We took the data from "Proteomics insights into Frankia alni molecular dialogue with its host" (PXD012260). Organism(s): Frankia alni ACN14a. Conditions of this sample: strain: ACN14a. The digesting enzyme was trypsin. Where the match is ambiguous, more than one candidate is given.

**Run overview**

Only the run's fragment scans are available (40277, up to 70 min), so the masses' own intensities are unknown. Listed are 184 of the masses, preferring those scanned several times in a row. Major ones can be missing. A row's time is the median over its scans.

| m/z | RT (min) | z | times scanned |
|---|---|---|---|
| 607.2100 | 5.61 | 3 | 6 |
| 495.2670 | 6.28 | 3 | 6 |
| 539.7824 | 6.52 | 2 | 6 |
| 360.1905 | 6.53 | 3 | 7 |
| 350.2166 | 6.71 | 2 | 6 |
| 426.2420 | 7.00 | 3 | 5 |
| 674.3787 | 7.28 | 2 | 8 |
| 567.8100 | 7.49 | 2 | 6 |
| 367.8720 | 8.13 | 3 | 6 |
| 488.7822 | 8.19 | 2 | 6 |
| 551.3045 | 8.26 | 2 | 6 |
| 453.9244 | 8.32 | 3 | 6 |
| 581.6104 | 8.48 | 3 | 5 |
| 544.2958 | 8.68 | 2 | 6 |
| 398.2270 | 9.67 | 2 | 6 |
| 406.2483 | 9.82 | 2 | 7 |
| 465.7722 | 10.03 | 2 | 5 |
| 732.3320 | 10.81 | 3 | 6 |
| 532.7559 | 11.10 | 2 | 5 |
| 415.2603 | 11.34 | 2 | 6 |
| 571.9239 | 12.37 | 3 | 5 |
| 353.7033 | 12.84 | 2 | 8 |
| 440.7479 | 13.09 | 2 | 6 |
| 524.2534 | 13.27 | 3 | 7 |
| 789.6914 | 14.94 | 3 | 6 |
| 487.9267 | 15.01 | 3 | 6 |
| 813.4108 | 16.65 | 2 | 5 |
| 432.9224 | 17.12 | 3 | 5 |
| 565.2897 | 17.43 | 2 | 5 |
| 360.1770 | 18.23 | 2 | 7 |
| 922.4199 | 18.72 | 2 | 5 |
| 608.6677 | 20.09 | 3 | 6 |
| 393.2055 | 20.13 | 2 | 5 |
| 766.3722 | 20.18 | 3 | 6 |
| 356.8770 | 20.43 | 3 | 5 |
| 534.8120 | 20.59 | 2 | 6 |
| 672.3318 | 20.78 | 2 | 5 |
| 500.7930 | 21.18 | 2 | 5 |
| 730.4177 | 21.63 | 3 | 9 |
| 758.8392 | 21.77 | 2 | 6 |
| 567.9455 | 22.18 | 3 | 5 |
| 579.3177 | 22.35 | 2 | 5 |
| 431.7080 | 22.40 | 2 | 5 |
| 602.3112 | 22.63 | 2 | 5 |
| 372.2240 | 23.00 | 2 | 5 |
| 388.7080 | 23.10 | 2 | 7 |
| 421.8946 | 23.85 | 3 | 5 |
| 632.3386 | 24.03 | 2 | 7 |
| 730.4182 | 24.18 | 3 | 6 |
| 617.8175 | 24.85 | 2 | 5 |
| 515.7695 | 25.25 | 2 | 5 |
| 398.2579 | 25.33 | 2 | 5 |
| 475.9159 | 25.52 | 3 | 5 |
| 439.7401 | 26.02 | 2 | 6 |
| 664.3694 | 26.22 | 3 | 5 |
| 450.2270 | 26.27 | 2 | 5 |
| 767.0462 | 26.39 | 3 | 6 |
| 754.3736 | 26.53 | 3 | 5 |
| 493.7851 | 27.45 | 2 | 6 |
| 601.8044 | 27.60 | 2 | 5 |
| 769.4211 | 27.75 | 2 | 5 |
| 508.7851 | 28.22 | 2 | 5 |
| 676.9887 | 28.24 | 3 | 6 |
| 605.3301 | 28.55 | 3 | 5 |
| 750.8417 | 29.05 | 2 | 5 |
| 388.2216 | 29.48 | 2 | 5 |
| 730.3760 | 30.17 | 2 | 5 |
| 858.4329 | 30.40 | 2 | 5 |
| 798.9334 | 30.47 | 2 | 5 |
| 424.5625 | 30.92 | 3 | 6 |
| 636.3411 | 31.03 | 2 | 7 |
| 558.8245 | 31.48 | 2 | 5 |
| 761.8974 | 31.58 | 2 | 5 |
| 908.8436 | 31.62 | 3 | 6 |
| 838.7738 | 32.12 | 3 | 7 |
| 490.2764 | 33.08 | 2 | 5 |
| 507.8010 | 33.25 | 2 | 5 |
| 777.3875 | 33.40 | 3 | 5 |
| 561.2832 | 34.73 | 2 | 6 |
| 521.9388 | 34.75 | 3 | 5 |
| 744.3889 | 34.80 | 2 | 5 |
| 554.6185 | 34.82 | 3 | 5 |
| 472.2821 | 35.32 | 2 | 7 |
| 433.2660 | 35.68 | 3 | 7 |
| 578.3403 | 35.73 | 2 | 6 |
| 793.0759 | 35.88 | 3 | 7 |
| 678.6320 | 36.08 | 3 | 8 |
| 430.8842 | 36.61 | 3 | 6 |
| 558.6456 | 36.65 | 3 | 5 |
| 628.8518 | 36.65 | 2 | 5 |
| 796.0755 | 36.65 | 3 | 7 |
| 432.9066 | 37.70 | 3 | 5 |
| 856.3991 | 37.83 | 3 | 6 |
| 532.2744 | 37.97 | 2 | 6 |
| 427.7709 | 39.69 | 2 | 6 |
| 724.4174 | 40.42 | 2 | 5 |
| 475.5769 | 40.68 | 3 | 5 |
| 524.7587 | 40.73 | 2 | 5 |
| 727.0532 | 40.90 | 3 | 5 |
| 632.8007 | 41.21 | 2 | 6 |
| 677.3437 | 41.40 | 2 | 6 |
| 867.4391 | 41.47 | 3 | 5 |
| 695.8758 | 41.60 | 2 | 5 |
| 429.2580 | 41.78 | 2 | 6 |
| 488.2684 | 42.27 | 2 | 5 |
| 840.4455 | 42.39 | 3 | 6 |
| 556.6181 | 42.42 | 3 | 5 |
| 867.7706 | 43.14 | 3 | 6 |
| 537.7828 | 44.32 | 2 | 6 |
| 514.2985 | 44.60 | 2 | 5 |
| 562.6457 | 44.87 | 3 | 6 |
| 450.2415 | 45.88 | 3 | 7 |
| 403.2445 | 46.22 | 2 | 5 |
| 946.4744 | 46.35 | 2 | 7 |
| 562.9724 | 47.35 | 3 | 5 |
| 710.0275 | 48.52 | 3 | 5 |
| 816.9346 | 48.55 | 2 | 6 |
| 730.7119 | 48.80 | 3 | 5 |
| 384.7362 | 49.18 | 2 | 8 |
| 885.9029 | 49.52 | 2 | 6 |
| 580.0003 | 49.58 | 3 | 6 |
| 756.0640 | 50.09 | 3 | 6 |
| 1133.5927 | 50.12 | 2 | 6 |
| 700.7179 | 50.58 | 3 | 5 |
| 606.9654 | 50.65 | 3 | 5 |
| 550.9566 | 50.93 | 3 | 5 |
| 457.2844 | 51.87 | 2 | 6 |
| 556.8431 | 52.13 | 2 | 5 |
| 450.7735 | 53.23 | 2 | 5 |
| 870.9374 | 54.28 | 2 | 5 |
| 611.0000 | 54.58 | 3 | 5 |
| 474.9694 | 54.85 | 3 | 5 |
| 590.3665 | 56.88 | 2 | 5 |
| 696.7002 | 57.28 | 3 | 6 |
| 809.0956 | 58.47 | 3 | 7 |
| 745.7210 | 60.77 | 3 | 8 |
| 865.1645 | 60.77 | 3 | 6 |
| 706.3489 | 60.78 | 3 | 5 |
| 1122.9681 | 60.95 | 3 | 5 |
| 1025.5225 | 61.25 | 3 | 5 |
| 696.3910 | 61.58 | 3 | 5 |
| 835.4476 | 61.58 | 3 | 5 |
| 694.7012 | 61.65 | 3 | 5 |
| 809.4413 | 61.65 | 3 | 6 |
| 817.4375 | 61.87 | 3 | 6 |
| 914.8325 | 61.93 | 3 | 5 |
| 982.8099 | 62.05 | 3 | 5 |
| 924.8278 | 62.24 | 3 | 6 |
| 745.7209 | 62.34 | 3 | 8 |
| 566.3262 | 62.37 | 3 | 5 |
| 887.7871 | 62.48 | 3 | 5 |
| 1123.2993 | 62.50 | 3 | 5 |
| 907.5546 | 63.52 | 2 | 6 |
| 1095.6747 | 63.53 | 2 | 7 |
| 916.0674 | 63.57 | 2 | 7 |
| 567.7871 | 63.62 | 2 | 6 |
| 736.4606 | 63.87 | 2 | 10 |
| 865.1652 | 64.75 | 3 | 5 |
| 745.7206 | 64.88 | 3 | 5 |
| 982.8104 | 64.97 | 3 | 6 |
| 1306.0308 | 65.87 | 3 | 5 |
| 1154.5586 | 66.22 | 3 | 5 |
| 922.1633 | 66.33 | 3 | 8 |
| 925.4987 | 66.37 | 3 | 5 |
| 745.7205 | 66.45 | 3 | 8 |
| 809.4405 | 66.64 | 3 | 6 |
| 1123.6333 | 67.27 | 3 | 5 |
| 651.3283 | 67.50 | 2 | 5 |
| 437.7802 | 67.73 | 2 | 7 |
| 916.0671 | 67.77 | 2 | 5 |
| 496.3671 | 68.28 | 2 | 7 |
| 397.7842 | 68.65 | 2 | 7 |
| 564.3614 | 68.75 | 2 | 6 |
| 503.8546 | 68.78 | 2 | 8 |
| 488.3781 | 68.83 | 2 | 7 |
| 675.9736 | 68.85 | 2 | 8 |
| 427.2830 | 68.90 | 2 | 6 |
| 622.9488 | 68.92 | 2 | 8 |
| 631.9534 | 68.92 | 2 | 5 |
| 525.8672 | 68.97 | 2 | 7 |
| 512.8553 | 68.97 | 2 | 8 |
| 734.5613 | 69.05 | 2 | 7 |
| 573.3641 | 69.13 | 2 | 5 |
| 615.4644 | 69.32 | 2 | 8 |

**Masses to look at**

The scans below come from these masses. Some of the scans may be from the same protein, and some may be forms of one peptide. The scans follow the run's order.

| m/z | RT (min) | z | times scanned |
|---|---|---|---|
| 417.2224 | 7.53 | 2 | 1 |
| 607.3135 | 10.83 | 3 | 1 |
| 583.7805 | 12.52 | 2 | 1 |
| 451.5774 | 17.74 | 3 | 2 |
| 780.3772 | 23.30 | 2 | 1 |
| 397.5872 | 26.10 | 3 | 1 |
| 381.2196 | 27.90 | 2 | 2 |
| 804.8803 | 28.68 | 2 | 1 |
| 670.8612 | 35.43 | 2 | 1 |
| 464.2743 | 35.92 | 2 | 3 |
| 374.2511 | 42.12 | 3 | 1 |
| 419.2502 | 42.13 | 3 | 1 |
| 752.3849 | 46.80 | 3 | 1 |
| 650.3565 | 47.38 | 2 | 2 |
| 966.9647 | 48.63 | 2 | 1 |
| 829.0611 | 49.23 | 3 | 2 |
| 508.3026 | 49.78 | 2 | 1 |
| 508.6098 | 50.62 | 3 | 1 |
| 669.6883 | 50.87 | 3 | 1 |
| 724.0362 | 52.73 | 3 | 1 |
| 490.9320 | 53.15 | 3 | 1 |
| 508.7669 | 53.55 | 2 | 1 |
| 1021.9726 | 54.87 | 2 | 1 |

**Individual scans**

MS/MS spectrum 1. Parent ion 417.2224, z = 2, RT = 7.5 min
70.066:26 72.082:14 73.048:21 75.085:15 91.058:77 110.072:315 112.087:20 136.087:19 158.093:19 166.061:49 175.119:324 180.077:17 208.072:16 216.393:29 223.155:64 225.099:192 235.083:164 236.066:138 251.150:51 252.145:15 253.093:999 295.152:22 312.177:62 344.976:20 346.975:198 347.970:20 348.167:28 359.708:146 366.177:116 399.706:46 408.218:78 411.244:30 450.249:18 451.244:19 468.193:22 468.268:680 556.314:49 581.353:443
Interpreted peaks:
- y(1), 175.119
- y(2), 312.177
- y(3), 411.244
- y(4), 468.268
- y(5), 581.353
- y(6)++, 359.708
- b(2), 253.093
- b(3), 366.177
- y(1)-NH3, 158.093
- y(2)-NH3, 295.152
- y(4)-NH3, 451.244
- b(2)-H2O, 235.083
- b(3)-H2O, 348.167
- a(2), 225.099
- precursor-H2O++, 408.218
- int. HI-CO, 223.155
- int. HI, 251.150
- imm(V), 72.082
- imm(H), 110.072
- imm(R-NH3), 112.087
Possible peptides:
1. DHIGVHR (0.99)
Source protein: assimilatory sulfite reductase (ferredoxin) (FRAAL1017, Q0RRY3)

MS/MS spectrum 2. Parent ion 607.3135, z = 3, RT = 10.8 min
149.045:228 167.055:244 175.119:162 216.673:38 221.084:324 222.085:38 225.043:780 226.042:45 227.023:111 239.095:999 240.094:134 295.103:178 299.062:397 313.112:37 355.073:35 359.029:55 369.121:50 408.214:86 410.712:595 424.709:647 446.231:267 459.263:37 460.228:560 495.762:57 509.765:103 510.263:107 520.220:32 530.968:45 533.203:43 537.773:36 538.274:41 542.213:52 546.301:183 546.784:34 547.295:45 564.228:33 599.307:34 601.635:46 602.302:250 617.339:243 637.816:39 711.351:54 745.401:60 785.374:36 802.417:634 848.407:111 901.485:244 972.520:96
Interpreted peaks:
- y(1), 175.119
- y(5), 459.263
- y(6), 546.301
- y(7), 617.339
- y(8), 745.401
- y(9), 802.417
- y(10), 901.485
- y(11), 972.520
- b(9), 711.351
- b(10), 848.407
- b(10)++, 424.709
- b(11)++, 460.228
- b(12)++, 509.765
- b(13)++, 538.274
- b(14)++, 602.302
- b(15)++, 637.816
- y(12)-NH3++, 546.784
- precursor-NH3+++, 601.635
- b(12)++ isotope, 510.263
Possible peptides:
1. GGAGARPSGHAVGQASGGVAR (0.90)
Source protein: Serine/threonine-protein kinase pkwA (FRAAL5541, Q0RED6)

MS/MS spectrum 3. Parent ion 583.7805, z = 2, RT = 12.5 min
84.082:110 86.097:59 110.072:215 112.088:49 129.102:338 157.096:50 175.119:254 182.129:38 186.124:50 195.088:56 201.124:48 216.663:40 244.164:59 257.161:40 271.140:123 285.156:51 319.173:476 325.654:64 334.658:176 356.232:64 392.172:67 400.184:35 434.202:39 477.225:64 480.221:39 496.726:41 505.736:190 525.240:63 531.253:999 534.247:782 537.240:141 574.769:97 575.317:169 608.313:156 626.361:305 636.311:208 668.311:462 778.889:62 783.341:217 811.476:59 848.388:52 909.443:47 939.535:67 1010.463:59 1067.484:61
Interpreted peaks:
- y(1), 175.119
- y(3), 319.173
- y(4), 434.202
- y(5), 531.253
- y(6), 668.311
- y(6)++, 334.658
- y(7), 783.341
- y(7)++, 392.172
- y(9)++, 477.225
- y(10), 1010.463
- y(10)++, 505.736
- y(11), 1067.484
- y(11)++, 534.247
- b(2), 157.096
- b(4), 271.140
- b(7), 636.311
- b(9), 848.388
- b(11)++, 496.726
- y(6)-H2O++, 325.654
- y(11)-H2O++, 525.240
- a(2), 129.102
- a(3), 186.124
- a(7), 608.313
- precursor-H2O++, 574.769
- int. GGGL, 285.156
- imm(L/I), 86.097
- imm(H), 110.072
- imm(R-NH3), 112.088
Possible peptides:
1. VGGGLDHPDGSR (0.99)
Source protein: N-acetyltransferase domain-containing protein (FRAAL4900, Q0RG48)

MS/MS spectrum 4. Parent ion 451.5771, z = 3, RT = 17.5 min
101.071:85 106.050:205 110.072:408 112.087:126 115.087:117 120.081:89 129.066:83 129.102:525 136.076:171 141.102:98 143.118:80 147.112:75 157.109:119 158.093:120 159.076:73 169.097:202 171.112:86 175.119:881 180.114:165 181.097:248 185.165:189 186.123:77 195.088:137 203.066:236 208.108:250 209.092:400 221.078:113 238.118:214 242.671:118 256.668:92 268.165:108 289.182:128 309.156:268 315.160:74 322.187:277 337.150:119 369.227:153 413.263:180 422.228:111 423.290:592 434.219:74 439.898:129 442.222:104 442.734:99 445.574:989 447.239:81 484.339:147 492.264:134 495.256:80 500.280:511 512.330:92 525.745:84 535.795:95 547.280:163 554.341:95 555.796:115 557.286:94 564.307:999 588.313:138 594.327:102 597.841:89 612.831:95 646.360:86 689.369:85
Interpreted peaks:
- y(1), 175.119
- y(4)++, 289.182
- y(6)++, 422.228
- y(8)++, 500.280
- y(9)++, 535.795
- y(10)++, 564.307
- y(11)++, 612.831
- y(1)-H2O, 157.109
- y(1)-NH3, 158.093
- y(5)-NH3, 689.369
- y(7)-NH3++, 442.222
- y(10)-NH3++, 555.796
- b(2)-H2O, 208.108
- b(2)-NH3, 209.092
- b(4)-NH3, 337.150
- b(6)-H2O, 492.264
- b(7)-H2O++, 315.160
- a(1), 101.071
- precursor-H2O+++, 445.574
- int. GA, 129.066
- int. AV-CO, 143.118
- int. AV, 171.112
- int. GH, 195.088
- imm(H), 110.072
- imm(R-NH3), 112.087
- imm(F), 120.081
Possible peptides:
1. QPGAVGHEVFRR (0.99)
Source protein: N-acetyltransferase domain-containing protein (FRAAL4900, Q0RG48)

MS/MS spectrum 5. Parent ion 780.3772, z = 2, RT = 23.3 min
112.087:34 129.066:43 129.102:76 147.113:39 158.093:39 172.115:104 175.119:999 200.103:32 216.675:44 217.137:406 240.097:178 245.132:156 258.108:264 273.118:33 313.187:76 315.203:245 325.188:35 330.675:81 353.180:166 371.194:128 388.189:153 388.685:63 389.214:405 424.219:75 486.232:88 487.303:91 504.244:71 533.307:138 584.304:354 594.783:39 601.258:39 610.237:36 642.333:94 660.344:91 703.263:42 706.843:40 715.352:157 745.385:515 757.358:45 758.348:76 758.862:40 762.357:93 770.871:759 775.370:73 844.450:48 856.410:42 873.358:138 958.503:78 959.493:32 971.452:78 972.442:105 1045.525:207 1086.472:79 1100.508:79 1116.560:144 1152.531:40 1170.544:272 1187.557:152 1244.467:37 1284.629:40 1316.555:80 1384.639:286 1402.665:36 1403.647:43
Interpreted peaks:
- y(1), 175.119
- y(3), 389.214
- y(4), 504.244
- y(5), 660.344
- y(6), 775.370
- y(6)++, 388.189
- y(10)++, 594.783
- y(12)++, 715.352
- b(2), 258.108
- b(3), 371.194
- b(10), 1170.544
- b(12), 1384.639
- y(1)-NH3, 158.093
- y(2)-NH3, 273.118
- y(4)-H2O, 486.232
- y(5)-H2O, 642.333
- y(6)-H2O, 757.358
- y(6)-NH3, 758.348
- y(8)-H2O, 971.452
- y(8)-NH3, 972.442
- y(9)-NH3, 1100.508
- y(11)-NH3, 1284.629
- y(12)-NH3++, 706.843
- b(2)-H2O, 240.097
- b(3)-H2O, 353.180
- b(4)-H2O, 424.219
- b(10)-H2O, 1152.531
- precursor-H2O++, 770.871
- int. AQ, 200.103
- int. QLA, 313.187
- imm(R-NH3), 112.087
Possible peptides:
1. EQLAQVDDRDVDR via the M+1 peak (0.90)
Source protein: Signal recognition particle protein (ffh, Q0RDP1)

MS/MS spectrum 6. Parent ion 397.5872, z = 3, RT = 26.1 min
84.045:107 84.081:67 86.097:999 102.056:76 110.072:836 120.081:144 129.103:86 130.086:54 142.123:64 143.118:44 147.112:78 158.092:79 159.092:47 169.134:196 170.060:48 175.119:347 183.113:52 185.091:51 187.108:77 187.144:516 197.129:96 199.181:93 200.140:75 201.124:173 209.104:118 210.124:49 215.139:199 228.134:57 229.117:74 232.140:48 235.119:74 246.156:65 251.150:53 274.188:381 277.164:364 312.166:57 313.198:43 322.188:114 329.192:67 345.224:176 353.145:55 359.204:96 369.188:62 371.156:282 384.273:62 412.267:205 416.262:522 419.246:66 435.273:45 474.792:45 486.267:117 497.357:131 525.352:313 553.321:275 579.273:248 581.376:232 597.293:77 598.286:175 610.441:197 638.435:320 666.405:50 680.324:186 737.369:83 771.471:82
Interpreted peaks:
- y(1), 175.119
- y(3), 345.224
- y(4), 416.262
- y(5), 553.321
- y(5)++, 277.164
- y(6), 666.405
- b(3), 313.198
- b(4), 412.267
- b(5), 525.352
- b(6), 638.435
- y(1)-NH3, 158.092
- a(4), 384.273
- a(5), 497.357
- a(6), 610.441
- int. HA, 209.104
- int. LH, 251.150
- int. LHA, 322.188
- int. LLHA, 435.273
- imm(L/I), 86.097
- imm(H), 110.072
Possible peptides:
1. RGVVLLHAGIR (0.99)
Source protein: N-acetyltransferase domain-containing protein (FRAAL4900, Q0RG48)

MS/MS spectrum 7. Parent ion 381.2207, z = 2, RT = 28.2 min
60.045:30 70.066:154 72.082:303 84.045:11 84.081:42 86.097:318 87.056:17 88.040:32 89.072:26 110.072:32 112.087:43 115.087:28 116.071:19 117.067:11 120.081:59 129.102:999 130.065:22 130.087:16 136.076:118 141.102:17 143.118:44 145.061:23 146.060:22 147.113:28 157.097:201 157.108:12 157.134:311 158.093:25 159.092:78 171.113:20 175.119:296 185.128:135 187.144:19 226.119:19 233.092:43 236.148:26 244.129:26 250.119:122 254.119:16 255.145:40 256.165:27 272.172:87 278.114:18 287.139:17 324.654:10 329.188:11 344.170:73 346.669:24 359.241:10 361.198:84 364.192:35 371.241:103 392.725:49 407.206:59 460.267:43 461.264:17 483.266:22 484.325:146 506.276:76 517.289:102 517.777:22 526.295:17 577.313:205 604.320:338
Interpreted peaks:
- y(1), 175.119
- y(3), 407.206
- y(4), 506.276
- y(5), 577.313
- b(2), 185.128
- b(3), 256.165
- y(1)-H2O, 157.108
- y(1)-NH3, 158.093
- a(2), 157.134
- imm(V), 72.082
- imm(L/I), 86.097
- imm(R-NH3), 112.087
Possible peptides:
1. ALAVTMR (0.80)
2. anything else (0.20)
Source protein: Sulfur carrier protein FdhD (fdhD, Q0RN01), if the peptide is right
Probably mixed in: GVSGVWR [z=2] - b(2) 157.097, b(3) 244.129, y(2) 361.198, y(3) 460.267, y(4) 517.289, y(5) 604.320

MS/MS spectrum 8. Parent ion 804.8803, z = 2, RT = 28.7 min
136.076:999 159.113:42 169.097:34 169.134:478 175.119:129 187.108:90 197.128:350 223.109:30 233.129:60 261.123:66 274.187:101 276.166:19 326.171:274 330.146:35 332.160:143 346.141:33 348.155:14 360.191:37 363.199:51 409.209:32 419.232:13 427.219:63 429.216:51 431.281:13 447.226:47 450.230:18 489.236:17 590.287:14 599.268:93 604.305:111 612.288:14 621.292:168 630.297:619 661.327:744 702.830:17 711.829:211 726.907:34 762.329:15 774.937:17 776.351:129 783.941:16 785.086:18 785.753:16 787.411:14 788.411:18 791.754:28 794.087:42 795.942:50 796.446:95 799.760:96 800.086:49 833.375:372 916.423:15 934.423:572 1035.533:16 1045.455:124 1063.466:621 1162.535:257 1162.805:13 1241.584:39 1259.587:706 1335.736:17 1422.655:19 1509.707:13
Interpreted peaks:
- y(1), 175.119
- y(2), 276.166
- y(3), 363.199
- y(4), 450.230
- y(6), 604.305
- y(7), 661.327
- y(8), 776.351
- y(9), 833.375
- y(10), 934.423
- y(11), 1063.466
- y(12), 1162.535
- y(13), 1259.587
- y(13)++, 630.297
- y(14), 1422.655
- y(14)++, 711.829
- b(2), 187.108
- b(4), 447.226
- y(11)-H2O, 1045.455
- y(13)-H2O, 1241.584
- y(13)-H2O++, 621.292
- y(14)-H2O++, 702.830
- b(2)-H2O, 169.097
- b(3)-H2O, 332.160
- b(4)-H2O, 429.216
- a(2), 159.113
- a(4), 419.232
- int. PV-CO, 169.134
- int. PV, 197.128
- int. YP-CO, 233.129
- int. YP, 261.123
- int. PVE, 326.171
- int. SYP-H2O, 330.146
- int. SYP, 348.155
- int. YPV, 360.191
- int. PVET, 427.219
- int. YPVE, 489.236
- int. PVETGD, 599.268
- imm(Y), 136.076
Possible peptides:
1. VSYPVETGDGPGSSTR (0.99)
Source protein: N-acetyltransferase domain-containing protein (FRAAL4900, Q0RG48)

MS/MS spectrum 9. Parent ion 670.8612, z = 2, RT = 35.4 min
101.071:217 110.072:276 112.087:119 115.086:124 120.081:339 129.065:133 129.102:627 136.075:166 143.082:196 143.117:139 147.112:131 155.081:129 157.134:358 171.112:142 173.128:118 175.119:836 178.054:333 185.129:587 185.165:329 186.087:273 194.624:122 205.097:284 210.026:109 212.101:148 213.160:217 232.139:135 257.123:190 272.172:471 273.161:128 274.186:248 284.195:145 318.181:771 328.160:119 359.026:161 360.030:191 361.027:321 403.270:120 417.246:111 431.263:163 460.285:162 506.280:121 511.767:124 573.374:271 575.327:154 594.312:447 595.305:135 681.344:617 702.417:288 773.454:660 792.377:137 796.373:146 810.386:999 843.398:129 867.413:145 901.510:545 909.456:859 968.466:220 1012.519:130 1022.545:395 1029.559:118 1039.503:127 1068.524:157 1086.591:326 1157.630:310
Interpreted peaks:
- y(1), 175.119
- y(2), 232.139
- y(5), 594.312
- y(6), 681.344
- y(7), 810.386
- y(8), 909.456
- y(9), 1022.545
- y(9)++, 511.767
- b(2), 205.097
- b(3), 318.181
- b(4), 431.263
- y(7)-H2O, 792.377
- a(4), 403.270
- int. GIL, 284.195
- imm(Q), 101.071
- imm(H), 110.072
- imm(R-NH3), 112.087
- imm(F), 120.081
Possible peptides:
1. FGILVESPHQGR via the M+1 peak (0.99)
Source protein: N-acetyltransferase domain-containing protein (FRAAL4900, Q0RG48)

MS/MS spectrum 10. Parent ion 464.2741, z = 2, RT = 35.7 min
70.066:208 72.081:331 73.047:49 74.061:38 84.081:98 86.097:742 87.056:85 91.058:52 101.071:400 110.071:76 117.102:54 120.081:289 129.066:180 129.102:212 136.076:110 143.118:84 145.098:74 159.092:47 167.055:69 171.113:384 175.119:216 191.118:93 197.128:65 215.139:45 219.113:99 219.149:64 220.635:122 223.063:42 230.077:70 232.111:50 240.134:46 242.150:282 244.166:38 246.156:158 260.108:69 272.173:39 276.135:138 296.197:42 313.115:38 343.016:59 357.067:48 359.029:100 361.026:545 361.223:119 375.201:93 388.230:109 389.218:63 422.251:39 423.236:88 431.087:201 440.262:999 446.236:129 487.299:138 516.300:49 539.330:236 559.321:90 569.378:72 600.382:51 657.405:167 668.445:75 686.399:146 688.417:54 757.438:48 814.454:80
Interpreted peaks:
- y(1), 175.119
- y(2), 246.156
- y(4), 440.262
- y(4)++, 220.635
- y(5), 539.330
- y(6), 686.399
- y(7), 757.438
- y(8), 814.454
- b(2), 171.113
- b(3), 242.150
- b(4), 389.218
- y(4)-H2O, 422.251
- y(4)-NH3, 423.236
- a(2), 143.118
- a(4), 361.223
- int. GA-CO, 101.071
- int. GA, 129.066
- int. AF-CO, 191.118
- int. VP, 197.128
- int. AF, 219.113
- int. GAF, 276.135
- int. GAFV, 375.201
- imm(P), 70.066
- imm(V), 72.081
- imm(L/I), 86.097
- imm(F), 120.081
Possible peptides:
1. LGAFVPPAR (0.99)
Source protein: assimilatory sulfite reductase (ferredoxin) (FRAAL1017, Q0RRY3)
Probably mixed in: ASLGLVAAAR [z=2] - y(4) 388.230, y(5) 487.299, y(6) 600.382, y(7) 657.405

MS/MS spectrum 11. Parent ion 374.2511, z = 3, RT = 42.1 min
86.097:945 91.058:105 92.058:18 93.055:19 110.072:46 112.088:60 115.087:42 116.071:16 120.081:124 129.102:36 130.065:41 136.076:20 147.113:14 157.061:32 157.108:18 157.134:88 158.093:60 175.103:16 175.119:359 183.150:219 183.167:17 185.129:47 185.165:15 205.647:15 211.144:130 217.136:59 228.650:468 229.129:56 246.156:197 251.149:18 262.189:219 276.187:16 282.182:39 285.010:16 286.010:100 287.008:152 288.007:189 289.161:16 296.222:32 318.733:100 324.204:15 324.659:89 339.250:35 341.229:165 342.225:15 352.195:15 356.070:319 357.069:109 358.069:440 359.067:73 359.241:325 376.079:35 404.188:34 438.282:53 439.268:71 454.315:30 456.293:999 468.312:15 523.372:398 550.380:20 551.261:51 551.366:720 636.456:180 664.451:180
Interpreted peaks:
- y(1), 175.119
- y(2), 246.156
- y(3), 359.241
- y(4), 456.293
- y(4)++, 228.650
- y(8)++, 468.312
- b(2), 185.129
- b(3), 341.229
- b(4), 438.282
- b(5), 551.366
- b(5)++, 276.187
- b(6), 664.451
- y(1)-H2O, 157.108
- y(1)-NH3, 158.093
- y(2)-NH3, 229.129
- y(4)-NH3, 439.268
- b(3)-NH3, 324.204
- a(2), 157.134
- a(5), 523.372
- a(6), 636.456
- int. PL-CO, 183.150
- int. PL, 211.144
- int. PLA, 282.182
- imm(L/I), 86.097
- imm(R-NH3), 112.088
Possible peptides:
1. ALRPLLPLAR via the M+1 peak (0.99)
Source protein: Amidase (FRAAL0363, Q0RTQ9)

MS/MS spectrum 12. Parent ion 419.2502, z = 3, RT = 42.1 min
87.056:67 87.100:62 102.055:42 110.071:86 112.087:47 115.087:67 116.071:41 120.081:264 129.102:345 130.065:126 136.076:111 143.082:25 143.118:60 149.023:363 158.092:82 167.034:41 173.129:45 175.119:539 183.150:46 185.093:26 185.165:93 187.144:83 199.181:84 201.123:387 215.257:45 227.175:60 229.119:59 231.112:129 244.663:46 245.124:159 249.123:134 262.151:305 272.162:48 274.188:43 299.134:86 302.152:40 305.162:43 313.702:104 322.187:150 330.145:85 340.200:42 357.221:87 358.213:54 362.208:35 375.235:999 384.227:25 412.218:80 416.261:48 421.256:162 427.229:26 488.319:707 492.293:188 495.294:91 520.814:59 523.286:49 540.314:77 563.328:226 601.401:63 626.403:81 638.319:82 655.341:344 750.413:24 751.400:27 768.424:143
Interpreted peaks:
- y(1), 175.119
- y(2), 262.151
- y(3), 375.235
- y(4), 488.319
- y(4)++, 244.663
- y(5), 601.401
- b(2), 229.119
- b(6), 655.341
- b(7), 768.424
- y(1)-NH3, 158.092
- y(2)-NH3, 245.124
- y(3)-H2O, 357.221
- b(5)-H2O, 523.286
- b(6)-NH3, 638.319
- b(7)-H2O, 750.413
- b(7)-NH3, 751.400
- a(2), 201.123
- int. PS, 185.093
- int. IL-CO, 199.181
- int. IL, 227.175
- int. PSN, 299.134
- int. PSNI, 412.218
- int. KPSN, 427.229
- imm(N), 87.056
- imm(R-NH3), 112.087
Possible peptides:
1. DLKPSNILLSR (0.99)
Source protein: Serine/threonine-protein kinase pkwA (FRAAL5541, Q0RED6)

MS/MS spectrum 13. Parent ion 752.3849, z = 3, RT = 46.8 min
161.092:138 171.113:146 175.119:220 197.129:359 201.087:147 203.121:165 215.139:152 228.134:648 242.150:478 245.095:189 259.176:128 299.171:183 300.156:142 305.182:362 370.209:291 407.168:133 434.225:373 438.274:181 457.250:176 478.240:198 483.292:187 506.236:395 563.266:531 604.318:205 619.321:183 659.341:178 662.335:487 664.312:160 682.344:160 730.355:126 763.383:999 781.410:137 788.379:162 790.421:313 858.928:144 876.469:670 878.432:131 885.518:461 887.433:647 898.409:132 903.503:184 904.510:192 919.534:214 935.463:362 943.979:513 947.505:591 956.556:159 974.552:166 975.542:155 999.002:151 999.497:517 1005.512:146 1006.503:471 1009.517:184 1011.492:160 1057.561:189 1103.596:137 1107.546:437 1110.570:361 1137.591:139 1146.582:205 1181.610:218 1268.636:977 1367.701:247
Interpreted peaks:
- y(1), 175.119
- y(9), 885.518
- y(10), 956.556
- y(11), 1103.596
- b(3), 242.150
- b(4), 299.171
- y(20)-NH3++, 999.002
Possible peptides:
1. AAVGPGDM[Oxidation]LVQPM[Oxidation]APAGVSTVVR (0.60)
2. anything else (0.40)
Source protein: N-acetyltransferase domain-containing protein (FRAAL4900, Q0RG48), if the peptide is right
Probably mixed in: ELGVTAFEGAEVQR [z=2] - b(3) 300.156, y(8) 935.463, y(9) 1006.503, y(10) 1107.546

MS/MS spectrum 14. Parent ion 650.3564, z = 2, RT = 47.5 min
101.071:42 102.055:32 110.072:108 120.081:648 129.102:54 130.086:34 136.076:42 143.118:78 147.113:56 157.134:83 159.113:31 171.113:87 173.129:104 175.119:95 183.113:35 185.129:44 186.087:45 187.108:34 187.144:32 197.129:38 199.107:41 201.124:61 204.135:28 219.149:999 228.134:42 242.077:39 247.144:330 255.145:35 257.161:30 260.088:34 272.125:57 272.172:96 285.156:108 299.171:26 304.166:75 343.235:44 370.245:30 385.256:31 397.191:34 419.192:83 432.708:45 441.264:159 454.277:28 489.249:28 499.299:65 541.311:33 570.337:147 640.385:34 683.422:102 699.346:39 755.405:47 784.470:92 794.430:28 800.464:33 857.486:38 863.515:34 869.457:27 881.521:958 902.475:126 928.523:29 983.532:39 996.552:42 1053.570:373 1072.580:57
Interpreted peaks:
- y(1), 175.119
- y(2), 272.172
- y(3), 385.256
- y(4), 499.299
- y(5), 570.337
- y(6), 683.422
- y(7), 784.470
- y(8), 881.521
- y(8)++, 441.264
- y(9), 996.552
- y(10), 1053.570
- b(2), 247.144
- b(3), 304.166
- b(4), 419.192
- y(2)-NH3, 255.145
- y(8)-H2O, 863.515
- a(2), 219.149
- int. LA-CO, 157.134
- int. PT-CO, 171.113
- int. LA, 185.129
- int. AN, 186.087
- int. PT, 199.107
- int. VGD, 272.125
- int. LAN, 299.171
- imm(F), 120.081
Possible peptides:
1. FVGDPTLANLPR (0.99)
Source protein: assimilatory sulfite reductase (ferredoxin) (FRAAL1017, Q0RRY3)
Probably mixed in: GAVGIFDVSHLGK [z=2] - y(1) 147.113, y(2) 204.135, b(3) 228.134, b(4) 285.156, y(4) 454.277, y(5) 541.311, y(7) 755.405, y(8) 902.475, y(10) 1072.580

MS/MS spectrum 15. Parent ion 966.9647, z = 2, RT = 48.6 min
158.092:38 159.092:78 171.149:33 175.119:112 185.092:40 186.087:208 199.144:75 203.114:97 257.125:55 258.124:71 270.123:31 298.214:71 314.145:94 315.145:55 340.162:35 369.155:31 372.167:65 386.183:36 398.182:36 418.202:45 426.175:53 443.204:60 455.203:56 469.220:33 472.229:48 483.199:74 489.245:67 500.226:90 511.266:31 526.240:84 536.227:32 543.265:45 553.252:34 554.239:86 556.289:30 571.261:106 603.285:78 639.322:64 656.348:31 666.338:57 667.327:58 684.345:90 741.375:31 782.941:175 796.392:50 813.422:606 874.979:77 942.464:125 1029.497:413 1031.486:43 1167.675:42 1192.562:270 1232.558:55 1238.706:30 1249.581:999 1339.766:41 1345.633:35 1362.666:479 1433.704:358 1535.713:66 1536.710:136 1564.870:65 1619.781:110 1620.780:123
Interpreted peaks:
- y(1), 175.119
- y(3), 418.202
- y(4), 489.245
- y(5), 603.285
- y(7), 813.422
- y(8), 942.464
- y(9), 1029.497
- y(10), 1192.562
- y(11), 1249.581
- y(12), 1362.666
- y(13), 1433.704
- y(14), 1619.781
- b(3), 186.087
- b(4), 314.145
- b(5), 500.226
- b(6), 571.261
- b(7), 684.345
- b(8), 741.375
- y(7)-NH3, 796.392
- y(11)-NH3, 1232.558
- y(12)-NH3, 1345.633
- b(5)-NH3, 483.199
- b(6)-H2O, 553.252
- b(6)-NH3, 554.239
- b(7)-H2O, 666.338
- a(3), 158.092
- a(5), 472.229
- a(6), 543.265
- a(7), 656.348
- int. AGQ, 257.125
- int. WA, 258.124
- int. QW, 315.145
- int. GQW, 372.167
- int. QWA, 386.183
- int. AGQW, 443.204
- imm(W), 159.092
- y(14) isotope, 1620.780
Possible peptides:
1. GAGQWALGYSEPLNANER (0.99)
Source protein: assimilatory sulfite reductase (ferredoxin) (FRAAL1017, Q0RRY3)

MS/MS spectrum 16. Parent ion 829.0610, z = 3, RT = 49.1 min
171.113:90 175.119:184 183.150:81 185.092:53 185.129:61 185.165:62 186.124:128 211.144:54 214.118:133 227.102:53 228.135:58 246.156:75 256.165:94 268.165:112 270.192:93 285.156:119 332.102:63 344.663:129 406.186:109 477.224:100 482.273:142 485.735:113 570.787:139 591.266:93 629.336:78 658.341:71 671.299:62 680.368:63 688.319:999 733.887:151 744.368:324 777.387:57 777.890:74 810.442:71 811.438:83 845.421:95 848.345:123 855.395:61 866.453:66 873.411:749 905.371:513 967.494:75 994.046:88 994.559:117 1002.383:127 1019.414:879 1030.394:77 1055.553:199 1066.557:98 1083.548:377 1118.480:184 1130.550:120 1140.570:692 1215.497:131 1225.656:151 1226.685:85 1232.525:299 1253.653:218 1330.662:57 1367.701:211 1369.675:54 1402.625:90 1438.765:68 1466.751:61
Interpreted peaks:
- y(1), 175.119
- y(2), 246.156
- y(3), 406.186
- y(4), 477.224
- y(5), 591.266
- y(6), 688.319
- y(6)++, 344.663
- y(7), 848.345
- y(8), 905.371
- y(9), 1019.414
- y(10), 1118.480
- y(11), 1232.525
- y(13), 1402.625
- b(2), 270.192
- b(4), 482.273
- b(5), 629.336
- b(6), 744.368
- b(7), 873.411
- b(8)++, 485.735
- b(9), 1083.548
- b(10), 1140.570
- b(10)++, 570.787
- b(11), 1253.653
- b(12), 1367.701
- b(13), 1466.751
- b(13)++, 733.887
- y(6)-NH3, 671.299
- y(9)-NH3, 1002.383
- y(11)-NH3, 1215.497
- b(7)-H2O, 855.395
- a(9), 1055.553
- a(11), 1225.656
- a(13), 1438.765
- int. IG, 171.113
- int. LP-CO, 183.150
- int. NV-CO, 186.124
- int. LP, 211.144
- int. NV, 214.118
- int. EP, 227.102
- int. IN, 228.135
- int. PIG, 268.165
- int. GIN, 285.156
- int. NGC[Carbamidomethyl], 332.102
Possible peptides:
1. RLPDFDEPIGINVNGC[Carbamidomethyl]PNAC[Carbamidomethyl]AR (0.99)
Source protein: assimilatory sulfite reductase (ferredoxin) (FRAAL1017, Q0RRY3)

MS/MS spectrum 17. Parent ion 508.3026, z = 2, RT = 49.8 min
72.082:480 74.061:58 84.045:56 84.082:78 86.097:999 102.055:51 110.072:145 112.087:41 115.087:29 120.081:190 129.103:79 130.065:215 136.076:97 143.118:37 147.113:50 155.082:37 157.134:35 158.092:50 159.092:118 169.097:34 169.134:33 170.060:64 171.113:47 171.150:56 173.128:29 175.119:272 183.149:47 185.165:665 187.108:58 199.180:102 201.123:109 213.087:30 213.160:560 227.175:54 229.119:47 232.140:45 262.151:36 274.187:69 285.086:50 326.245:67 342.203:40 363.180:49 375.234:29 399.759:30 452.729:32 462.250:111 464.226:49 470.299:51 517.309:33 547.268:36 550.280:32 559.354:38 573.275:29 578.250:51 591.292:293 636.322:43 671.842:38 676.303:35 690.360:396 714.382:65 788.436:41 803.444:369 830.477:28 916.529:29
Interpreted peaks:
- y(1), 175.119
- y(2), 232.140
- y(3), 363.180
- y(4), 462.250
- y(5), 591.292
- y(6), 690.360
- y(7), 803.444
- y(8), 916.529
- b(2), 213.160
- b(3), 326.245
- y(1)-NH3, 158.092
- a(2), 185.165
- int. LI-CO, 199.180
- int. VE-CO, 201.123
- int. LI, 227.175
- int. VE, 229.119
- int. IVE, 342.203
- imm(V), 72.082
- imm(E-H2O), 84.045
- imm(L/I), 86.097
- imm(E), 102.055
- imm(R-NH3), 112.087
Possible peptides:
1. VLIVEVMGR (0.99)
Source protein: Pyrophosphate--fructose 6-phosphate 1-phosphotransferase (pfkA, Q0RFL8)

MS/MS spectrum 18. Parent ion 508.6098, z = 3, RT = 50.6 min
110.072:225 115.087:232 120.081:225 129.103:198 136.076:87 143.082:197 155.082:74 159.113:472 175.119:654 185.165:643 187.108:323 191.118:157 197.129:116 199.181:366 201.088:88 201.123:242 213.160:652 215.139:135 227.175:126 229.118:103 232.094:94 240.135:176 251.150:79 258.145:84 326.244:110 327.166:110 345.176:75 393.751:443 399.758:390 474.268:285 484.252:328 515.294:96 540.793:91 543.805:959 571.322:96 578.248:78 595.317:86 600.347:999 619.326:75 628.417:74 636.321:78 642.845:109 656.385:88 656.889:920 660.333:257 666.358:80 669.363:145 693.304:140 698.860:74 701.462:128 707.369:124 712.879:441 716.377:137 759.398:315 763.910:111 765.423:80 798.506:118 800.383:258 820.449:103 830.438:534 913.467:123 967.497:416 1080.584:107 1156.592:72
Interpreted peaks:
- y(1), 175.119
- y(4), 474.268
- y(6), 660.333
- y(7), 759.398
- y(8), 830.438
- y(9), 967.497
- y(9)++, 484.252
- y(10), 1080.584
- y(10)++, 540.793
- y(13)++, 669.363
- y(14)++, 712.879
- b(2), 187.108
- b(8), 765.423
- b(14)-H2O++, 666.358
- a(2), 159.113
- int. SGS, 232.094
- int. GSI-H2O, 240.135
- int. GSI, 258.145
- int. SGSI, 345.176
- imm(H), 110.072
Possible peptides:
1. VSGSILHAVADLADR (0.99)
Source protein: assimilatory sulfite reductase (ferredoxin) (FRAAL1017, Q0RRY3)

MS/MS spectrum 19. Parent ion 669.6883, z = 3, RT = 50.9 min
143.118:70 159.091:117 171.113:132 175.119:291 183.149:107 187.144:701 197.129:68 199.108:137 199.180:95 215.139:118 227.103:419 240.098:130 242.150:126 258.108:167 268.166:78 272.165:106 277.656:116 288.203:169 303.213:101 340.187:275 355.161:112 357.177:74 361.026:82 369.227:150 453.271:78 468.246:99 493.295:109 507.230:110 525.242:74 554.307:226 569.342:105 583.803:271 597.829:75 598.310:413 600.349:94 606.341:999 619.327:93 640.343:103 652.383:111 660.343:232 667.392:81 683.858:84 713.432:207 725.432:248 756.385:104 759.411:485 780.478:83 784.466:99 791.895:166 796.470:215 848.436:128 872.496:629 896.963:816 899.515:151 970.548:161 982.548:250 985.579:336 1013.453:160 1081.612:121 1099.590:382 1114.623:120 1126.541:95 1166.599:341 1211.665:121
Interpreted peaks:
- y(1), 175.119
- y(2), 288.203
- y(4), 554.307
- y(4)++, 277.656
- y(5), 667.392
- y(6), 780.478
- y(11)++, 683.858
- y(13)++, 791.895
- y(14)++, 848.436
- y(15)++, 896.963
- y(15)+++, 598.310
- b(2), 215.139
- b(2)-H2O, 197.129
- a(2), 187.144
Possible peptides:
1. TLPLTDRDAEDLIHEIR (0.99)
Source protein: N-acetyltransferase domain-containing protein (FRAAL4900, Q0RG48)

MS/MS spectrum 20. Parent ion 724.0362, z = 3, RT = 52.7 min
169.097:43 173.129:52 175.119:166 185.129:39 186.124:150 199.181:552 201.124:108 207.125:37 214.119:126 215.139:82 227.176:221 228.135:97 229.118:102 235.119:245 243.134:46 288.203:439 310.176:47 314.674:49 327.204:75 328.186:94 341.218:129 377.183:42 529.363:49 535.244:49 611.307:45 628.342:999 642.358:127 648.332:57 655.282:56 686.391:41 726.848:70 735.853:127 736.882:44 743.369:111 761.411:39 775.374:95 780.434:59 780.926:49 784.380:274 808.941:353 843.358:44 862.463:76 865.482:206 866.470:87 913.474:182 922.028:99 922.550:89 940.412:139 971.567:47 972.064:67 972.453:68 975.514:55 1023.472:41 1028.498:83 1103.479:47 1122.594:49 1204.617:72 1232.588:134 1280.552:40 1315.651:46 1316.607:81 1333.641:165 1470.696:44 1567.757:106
Interpreted peaks:
- y(1), 175.119
- y(2), 288.203
- y(5), 628.342
- y(5)++, 314.674
- y(6), 743.369
- y(8), 913.474
- y(9), 1028.498
- y(11), 1232.588
- y(12), 1333.641
- y(13), 1470.696
- y(13)++, 735.853
- y(14), 1567.757
- y(14)++, 784.380
- b(2), 227.176
- b(3), 341.218
- y(12)-NH3, 1316.607
- y(13)-H2O++, 726.848
- y(14)-H2O++, 775.374
- a(2), 199.181
- int. NV-CO, 186.124
- int. ID-CO, 201.124
- int. PH-CO, 207.125
- int. NV, 214.119
- int. LN, 228.135
- int. ID, 229.118
- int. PH, 235.119
- int. LNV, 327.204
- int. NVY, 377.183
- int. PHTGFD, 655.282
Possible peptides:
1. ILNVYPHTGFDGIDPQDLR (0.99)
Source protein: assimilatory sulfite reductase (ferredoxin) (FRAAL1017, Q0RRY3)
Probably mixed in: LEGDGLTLIADSSR [z=2] - b(2) 243.134, y(5) 535.244, y(6) 648.332, y(7) 761.411, y(8) 862.463, y(12) 1204.617

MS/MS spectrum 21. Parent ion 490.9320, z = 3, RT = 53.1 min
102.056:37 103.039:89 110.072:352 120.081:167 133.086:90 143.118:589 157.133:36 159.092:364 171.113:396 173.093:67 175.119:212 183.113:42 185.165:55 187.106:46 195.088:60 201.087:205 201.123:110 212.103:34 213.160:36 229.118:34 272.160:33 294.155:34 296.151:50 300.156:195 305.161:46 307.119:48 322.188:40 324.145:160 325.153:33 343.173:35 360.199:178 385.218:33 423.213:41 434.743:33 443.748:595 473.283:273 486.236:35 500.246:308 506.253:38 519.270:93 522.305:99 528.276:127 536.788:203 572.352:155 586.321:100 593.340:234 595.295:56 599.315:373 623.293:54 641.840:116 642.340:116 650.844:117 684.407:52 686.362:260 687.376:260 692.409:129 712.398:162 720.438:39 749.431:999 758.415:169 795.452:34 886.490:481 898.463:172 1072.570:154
Interpreted peaks:
- y(1), 175.119
- y(2), 322.188
- y(4), 522.305
- y(5), 593.340
- y(6), 692.409
- y(7), 749.431
- y(8), 886.490
- y(8)++, 443.748
- y(9), 1072.570
- y(9)++, 536.788
- y(10)++, 586.321
- y(11)++, 650.844
- y(12)++, 686.362
- b(2), 171.113
- b(3), 300.156
- y(2)-NH3, 305.161
- y(8)-H2O++, 434.743
- y(9)-NH3++, 528.276
- y(11)-H2O++, 641.840
- a(2), 143.118
- a(3), 272.160
- int. AE-CO, 173.093
- int. SL-H2O, 183.113
- int. HG, 195.088
- int. AE, 201.087
- int. SL, 201.123
- int. EV, 229.118
- int. HGV, 294.155
- int. WH-CO, 296.151
- int. WH, 324.145
- int. VWH, 423.213
- int. AEVW, 486.236
- imm(E), 102.056
- imm(H), 110.072
- imm(F), 120.081
- imm(W), 159.092
- y(11)-H2O++ isotope, 642.340
Possible peptides:
1. VAEVWHGVASLFR (0.99)
Source protein: assimilatory sulfite reductase (ferredoxin) (FRAAL1017, Q0RRY3)
Probably mixed in: RIDDVLADVIQRG [z=3] - y(3) 360.199, b(3) 385.218, y(4) 473.283, b(4) 500.246, y(5) 572.352, b(5) 599.315, y(6) 687.376, b(6) 712.398, y(7) 758.415, b(8) 898.463

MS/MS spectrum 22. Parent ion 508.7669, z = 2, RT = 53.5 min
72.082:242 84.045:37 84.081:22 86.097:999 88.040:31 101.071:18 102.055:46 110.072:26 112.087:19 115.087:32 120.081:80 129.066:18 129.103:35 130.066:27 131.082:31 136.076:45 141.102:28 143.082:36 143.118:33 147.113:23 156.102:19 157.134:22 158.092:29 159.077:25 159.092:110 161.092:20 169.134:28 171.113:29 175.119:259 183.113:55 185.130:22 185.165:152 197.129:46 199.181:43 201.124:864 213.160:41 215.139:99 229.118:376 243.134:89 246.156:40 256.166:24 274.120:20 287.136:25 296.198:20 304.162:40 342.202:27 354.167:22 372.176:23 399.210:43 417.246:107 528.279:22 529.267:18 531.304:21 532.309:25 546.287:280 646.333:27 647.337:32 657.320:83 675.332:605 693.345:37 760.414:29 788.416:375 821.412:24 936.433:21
Interpreted peaks:
- y(1), 175.119
- y(2), 304.162
- y(3), 417.246
- y(4), 546.287
- y(5), 675.332
- y(6), 788.416
- b(2), 229.118
- b(3), 342.202
- y(1)-NH3, 158.092
- y(2)-NH3, 287.136
- y(4)-H2O, 528.279
- y(4)-NH3, 529.267
- y(5)-H2O, 657.320
- a(1), 88.040
- a(2), 201.124
- int. IE-CO, 215.139
- int. IE, 243.134
- int. IEE-H2O, 354.167
- int. IEE, 372.176
- imm(E-H2O), 84.045
- imm(L/I), 86.097
- imm(E), 102.055
- imm(R-NH3), 112.087
Possible peptides:
1. DLIEELER (0.99)
Source protein: assimilatory sulfite reductase (ferredoxin) (FRAAL1017, Q0RRY3)
Probably mixed in: VLTSWDQFFSHR [z=3] - b(2) 213.160, y(3) 399.210, y(5) 693.345, y(6) 821.412, y(7) 936.433

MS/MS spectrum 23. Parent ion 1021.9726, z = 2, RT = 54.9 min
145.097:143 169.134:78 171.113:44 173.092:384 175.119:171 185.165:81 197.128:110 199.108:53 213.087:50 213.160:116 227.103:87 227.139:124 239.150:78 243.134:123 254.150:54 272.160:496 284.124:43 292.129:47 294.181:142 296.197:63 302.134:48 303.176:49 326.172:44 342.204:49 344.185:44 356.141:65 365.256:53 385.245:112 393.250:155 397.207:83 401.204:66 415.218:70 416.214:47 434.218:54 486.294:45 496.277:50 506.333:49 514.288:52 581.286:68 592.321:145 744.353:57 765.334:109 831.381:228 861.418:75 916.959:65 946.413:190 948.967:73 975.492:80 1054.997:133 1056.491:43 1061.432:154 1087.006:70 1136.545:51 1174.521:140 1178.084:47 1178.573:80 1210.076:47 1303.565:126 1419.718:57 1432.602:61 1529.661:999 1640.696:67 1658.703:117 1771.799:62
Interpreted peaks:
- y(1), 175.119
- y(2), 303.176
- y(3), 434.218
- y(4), 581.286
- y(5), 744.353
- y(6), 831.381
- y(7), 946.413
- y(8), 1061.432
- y(9), 1174.521
- y(10), 1303.565
- y(11), 1432.602
- y(12), 1529.661
- y(12)++, 765.334
- y(13), 1658.703
- y(14), 1771.799
- b(2), 173.092
- b(3), 272.160
- b(4), 385.245
- b(5), 514.288
- y(13)-H2O, 1640.696
- b(3)-H2O, 254.150
- b(5)-H2O, 496.277
- a(2), 145.097
- a(5), 486.294
- int. AV, 171.113
- int. VL-CO, 185.165
- int. EP-CO, 199.108
- int. VL, 213.160
- int. EP, 227.103
- int. LE, 243.134
- int. VLE, 342.204
Possible peptides:
1. TAVLEPEELDDSYFMQR (0.99)
Source protein: assimilatory sulfite reductase (ferredoxin) (FRAAL1017, Q0RRY3)

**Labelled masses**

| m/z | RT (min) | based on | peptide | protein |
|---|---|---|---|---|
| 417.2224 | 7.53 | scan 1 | DHIGVHR | assimilatory sulfite reductase (ferredoxin) (Q0RRY3) |
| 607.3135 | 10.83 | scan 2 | GGAGARPSGHAVGQASGGVAR | Serine/threonine-protein kinase pkwA (Q0RED6) |
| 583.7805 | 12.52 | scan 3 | VGGGLDHPDGSR | N-acetyltransferase domain-containing protein (Q0RG48) |
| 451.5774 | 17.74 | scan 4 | QPGAVGHEVFRR | N-acetyltransferase domain-containing protein (Q0RG48) |
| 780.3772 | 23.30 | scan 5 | EQLAQVDDRDVDR via the M+1 peak | ffh |
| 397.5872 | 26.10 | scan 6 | RGVVLLHAGIR | N-acetyltransferase domain-containing protein (Q0RG48) |
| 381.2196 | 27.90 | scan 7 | ALAVTMR (uncertain) | fdhD, if the peptide is right |
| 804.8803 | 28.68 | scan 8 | VSYPVETGDGPGSSTR | N-acetyltransferase domain-containing protein (Q0RG48) |
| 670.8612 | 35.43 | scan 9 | FGILVESPHQGR via the M+1 peak | N-acetyltransferase domain-containing protein (Q0RG48) |
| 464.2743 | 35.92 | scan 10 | LGAFVPPAR | assimilatory sulfite reductase (ferredoxin) (Q0RRY3) |
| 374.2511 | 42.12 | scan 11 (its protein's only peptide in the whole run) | ALRPLLPLAR via the M+1 peak | Amidase (Q0RTQ9) (rests on one peptide) |
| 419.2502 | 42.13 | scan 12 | DLKPSNILLSR | Serine/threonine-protein kinase pkwA (Q0RED6) |
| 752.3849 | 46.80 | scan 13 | AAVGPGDM[Oxidation]LVQPM[Oxidation]APAGVSTVVR (uncertain) | N-acetyltransferase domain-containing protein (Q0RG48), if the peptide is right |
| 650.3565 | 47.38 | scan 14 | FVGDPTLANLPR | assimilatory sulfite reductase (ferredoxin) (Q0RRY3) |
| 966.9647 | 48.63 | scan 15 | GAGQWALGYSEPLNANER | assimilatory sulfite reductase (ferredoxin) (Q0RRY3) |
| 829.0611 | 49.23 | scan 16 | RLPDFDEPIGINVNGC[Carbamidomethyl]PNAC[Carbamidomethyl]AR | assimilatory sulfite reductase (ferredoxin) (Q0RRY3) |
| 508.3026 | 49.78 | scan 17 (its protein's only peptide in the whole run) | VLIVEVMGR | pfkA (rests on one peptide) |
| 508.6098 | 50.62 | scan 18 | VSGSILHAVADLADR | assimilatory sulfite reductase (ferredoxin) (Q0RRY3) |
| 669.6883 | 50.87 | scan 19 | TLPLTDRDAEDLIHEIR | N-acetyltransferase domain-containing protein (Q0RG48) |
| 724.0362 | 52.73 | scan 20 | ILNVYPHTGFDGIDPQDLR | assimilatory sulfite reductase (ferredoxin) (Q0RRY3) |
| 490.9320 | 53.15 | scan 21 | VAEVWHGVASLFR | assimilatory sulfite reductase (ferredoxin) (Q0RRY3) |
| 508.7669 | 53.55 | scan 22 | DLIEELER | assimilatory sulfite reductase (ferredoxin) (Q0RRY3) |
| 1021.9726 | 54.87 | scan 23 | TAVLEPEELDDSYFMQR | assimilatory sulfite reductase (ferredoxin) (Q0RRY3) |

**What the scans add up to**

- Scans 1, 10, 14, 15, 16, 18, 20, 21, 22 and 23: 10 peptides of assimilatory sulfite reductase (ferredoxin) (FRAAL1017, Q0RRY3). These scans cover residues 18-35, 49-67, 88-104, 202-213, 266-287, 340-346, 363-377 and 446-475 of its 599 residues.
- Scans 2 and 12: 2 peptides of Serine/threonine-protein kinase pkwA (FRAAL5541, Q0RED6). These scans cover residues 168-178 and 449-469 of its 958 residues.
- Scans 3, 4, 6, 8, 9 and 19: 6 peptides of N-acetyltransferase domain-containing protein (FRAAL4900, Q0RG48). These scans cover residues 121-132, 186-201, 207-218, 237-248, 818-834 and 883-893 of its 912 residues. Scan 13 may belong here too.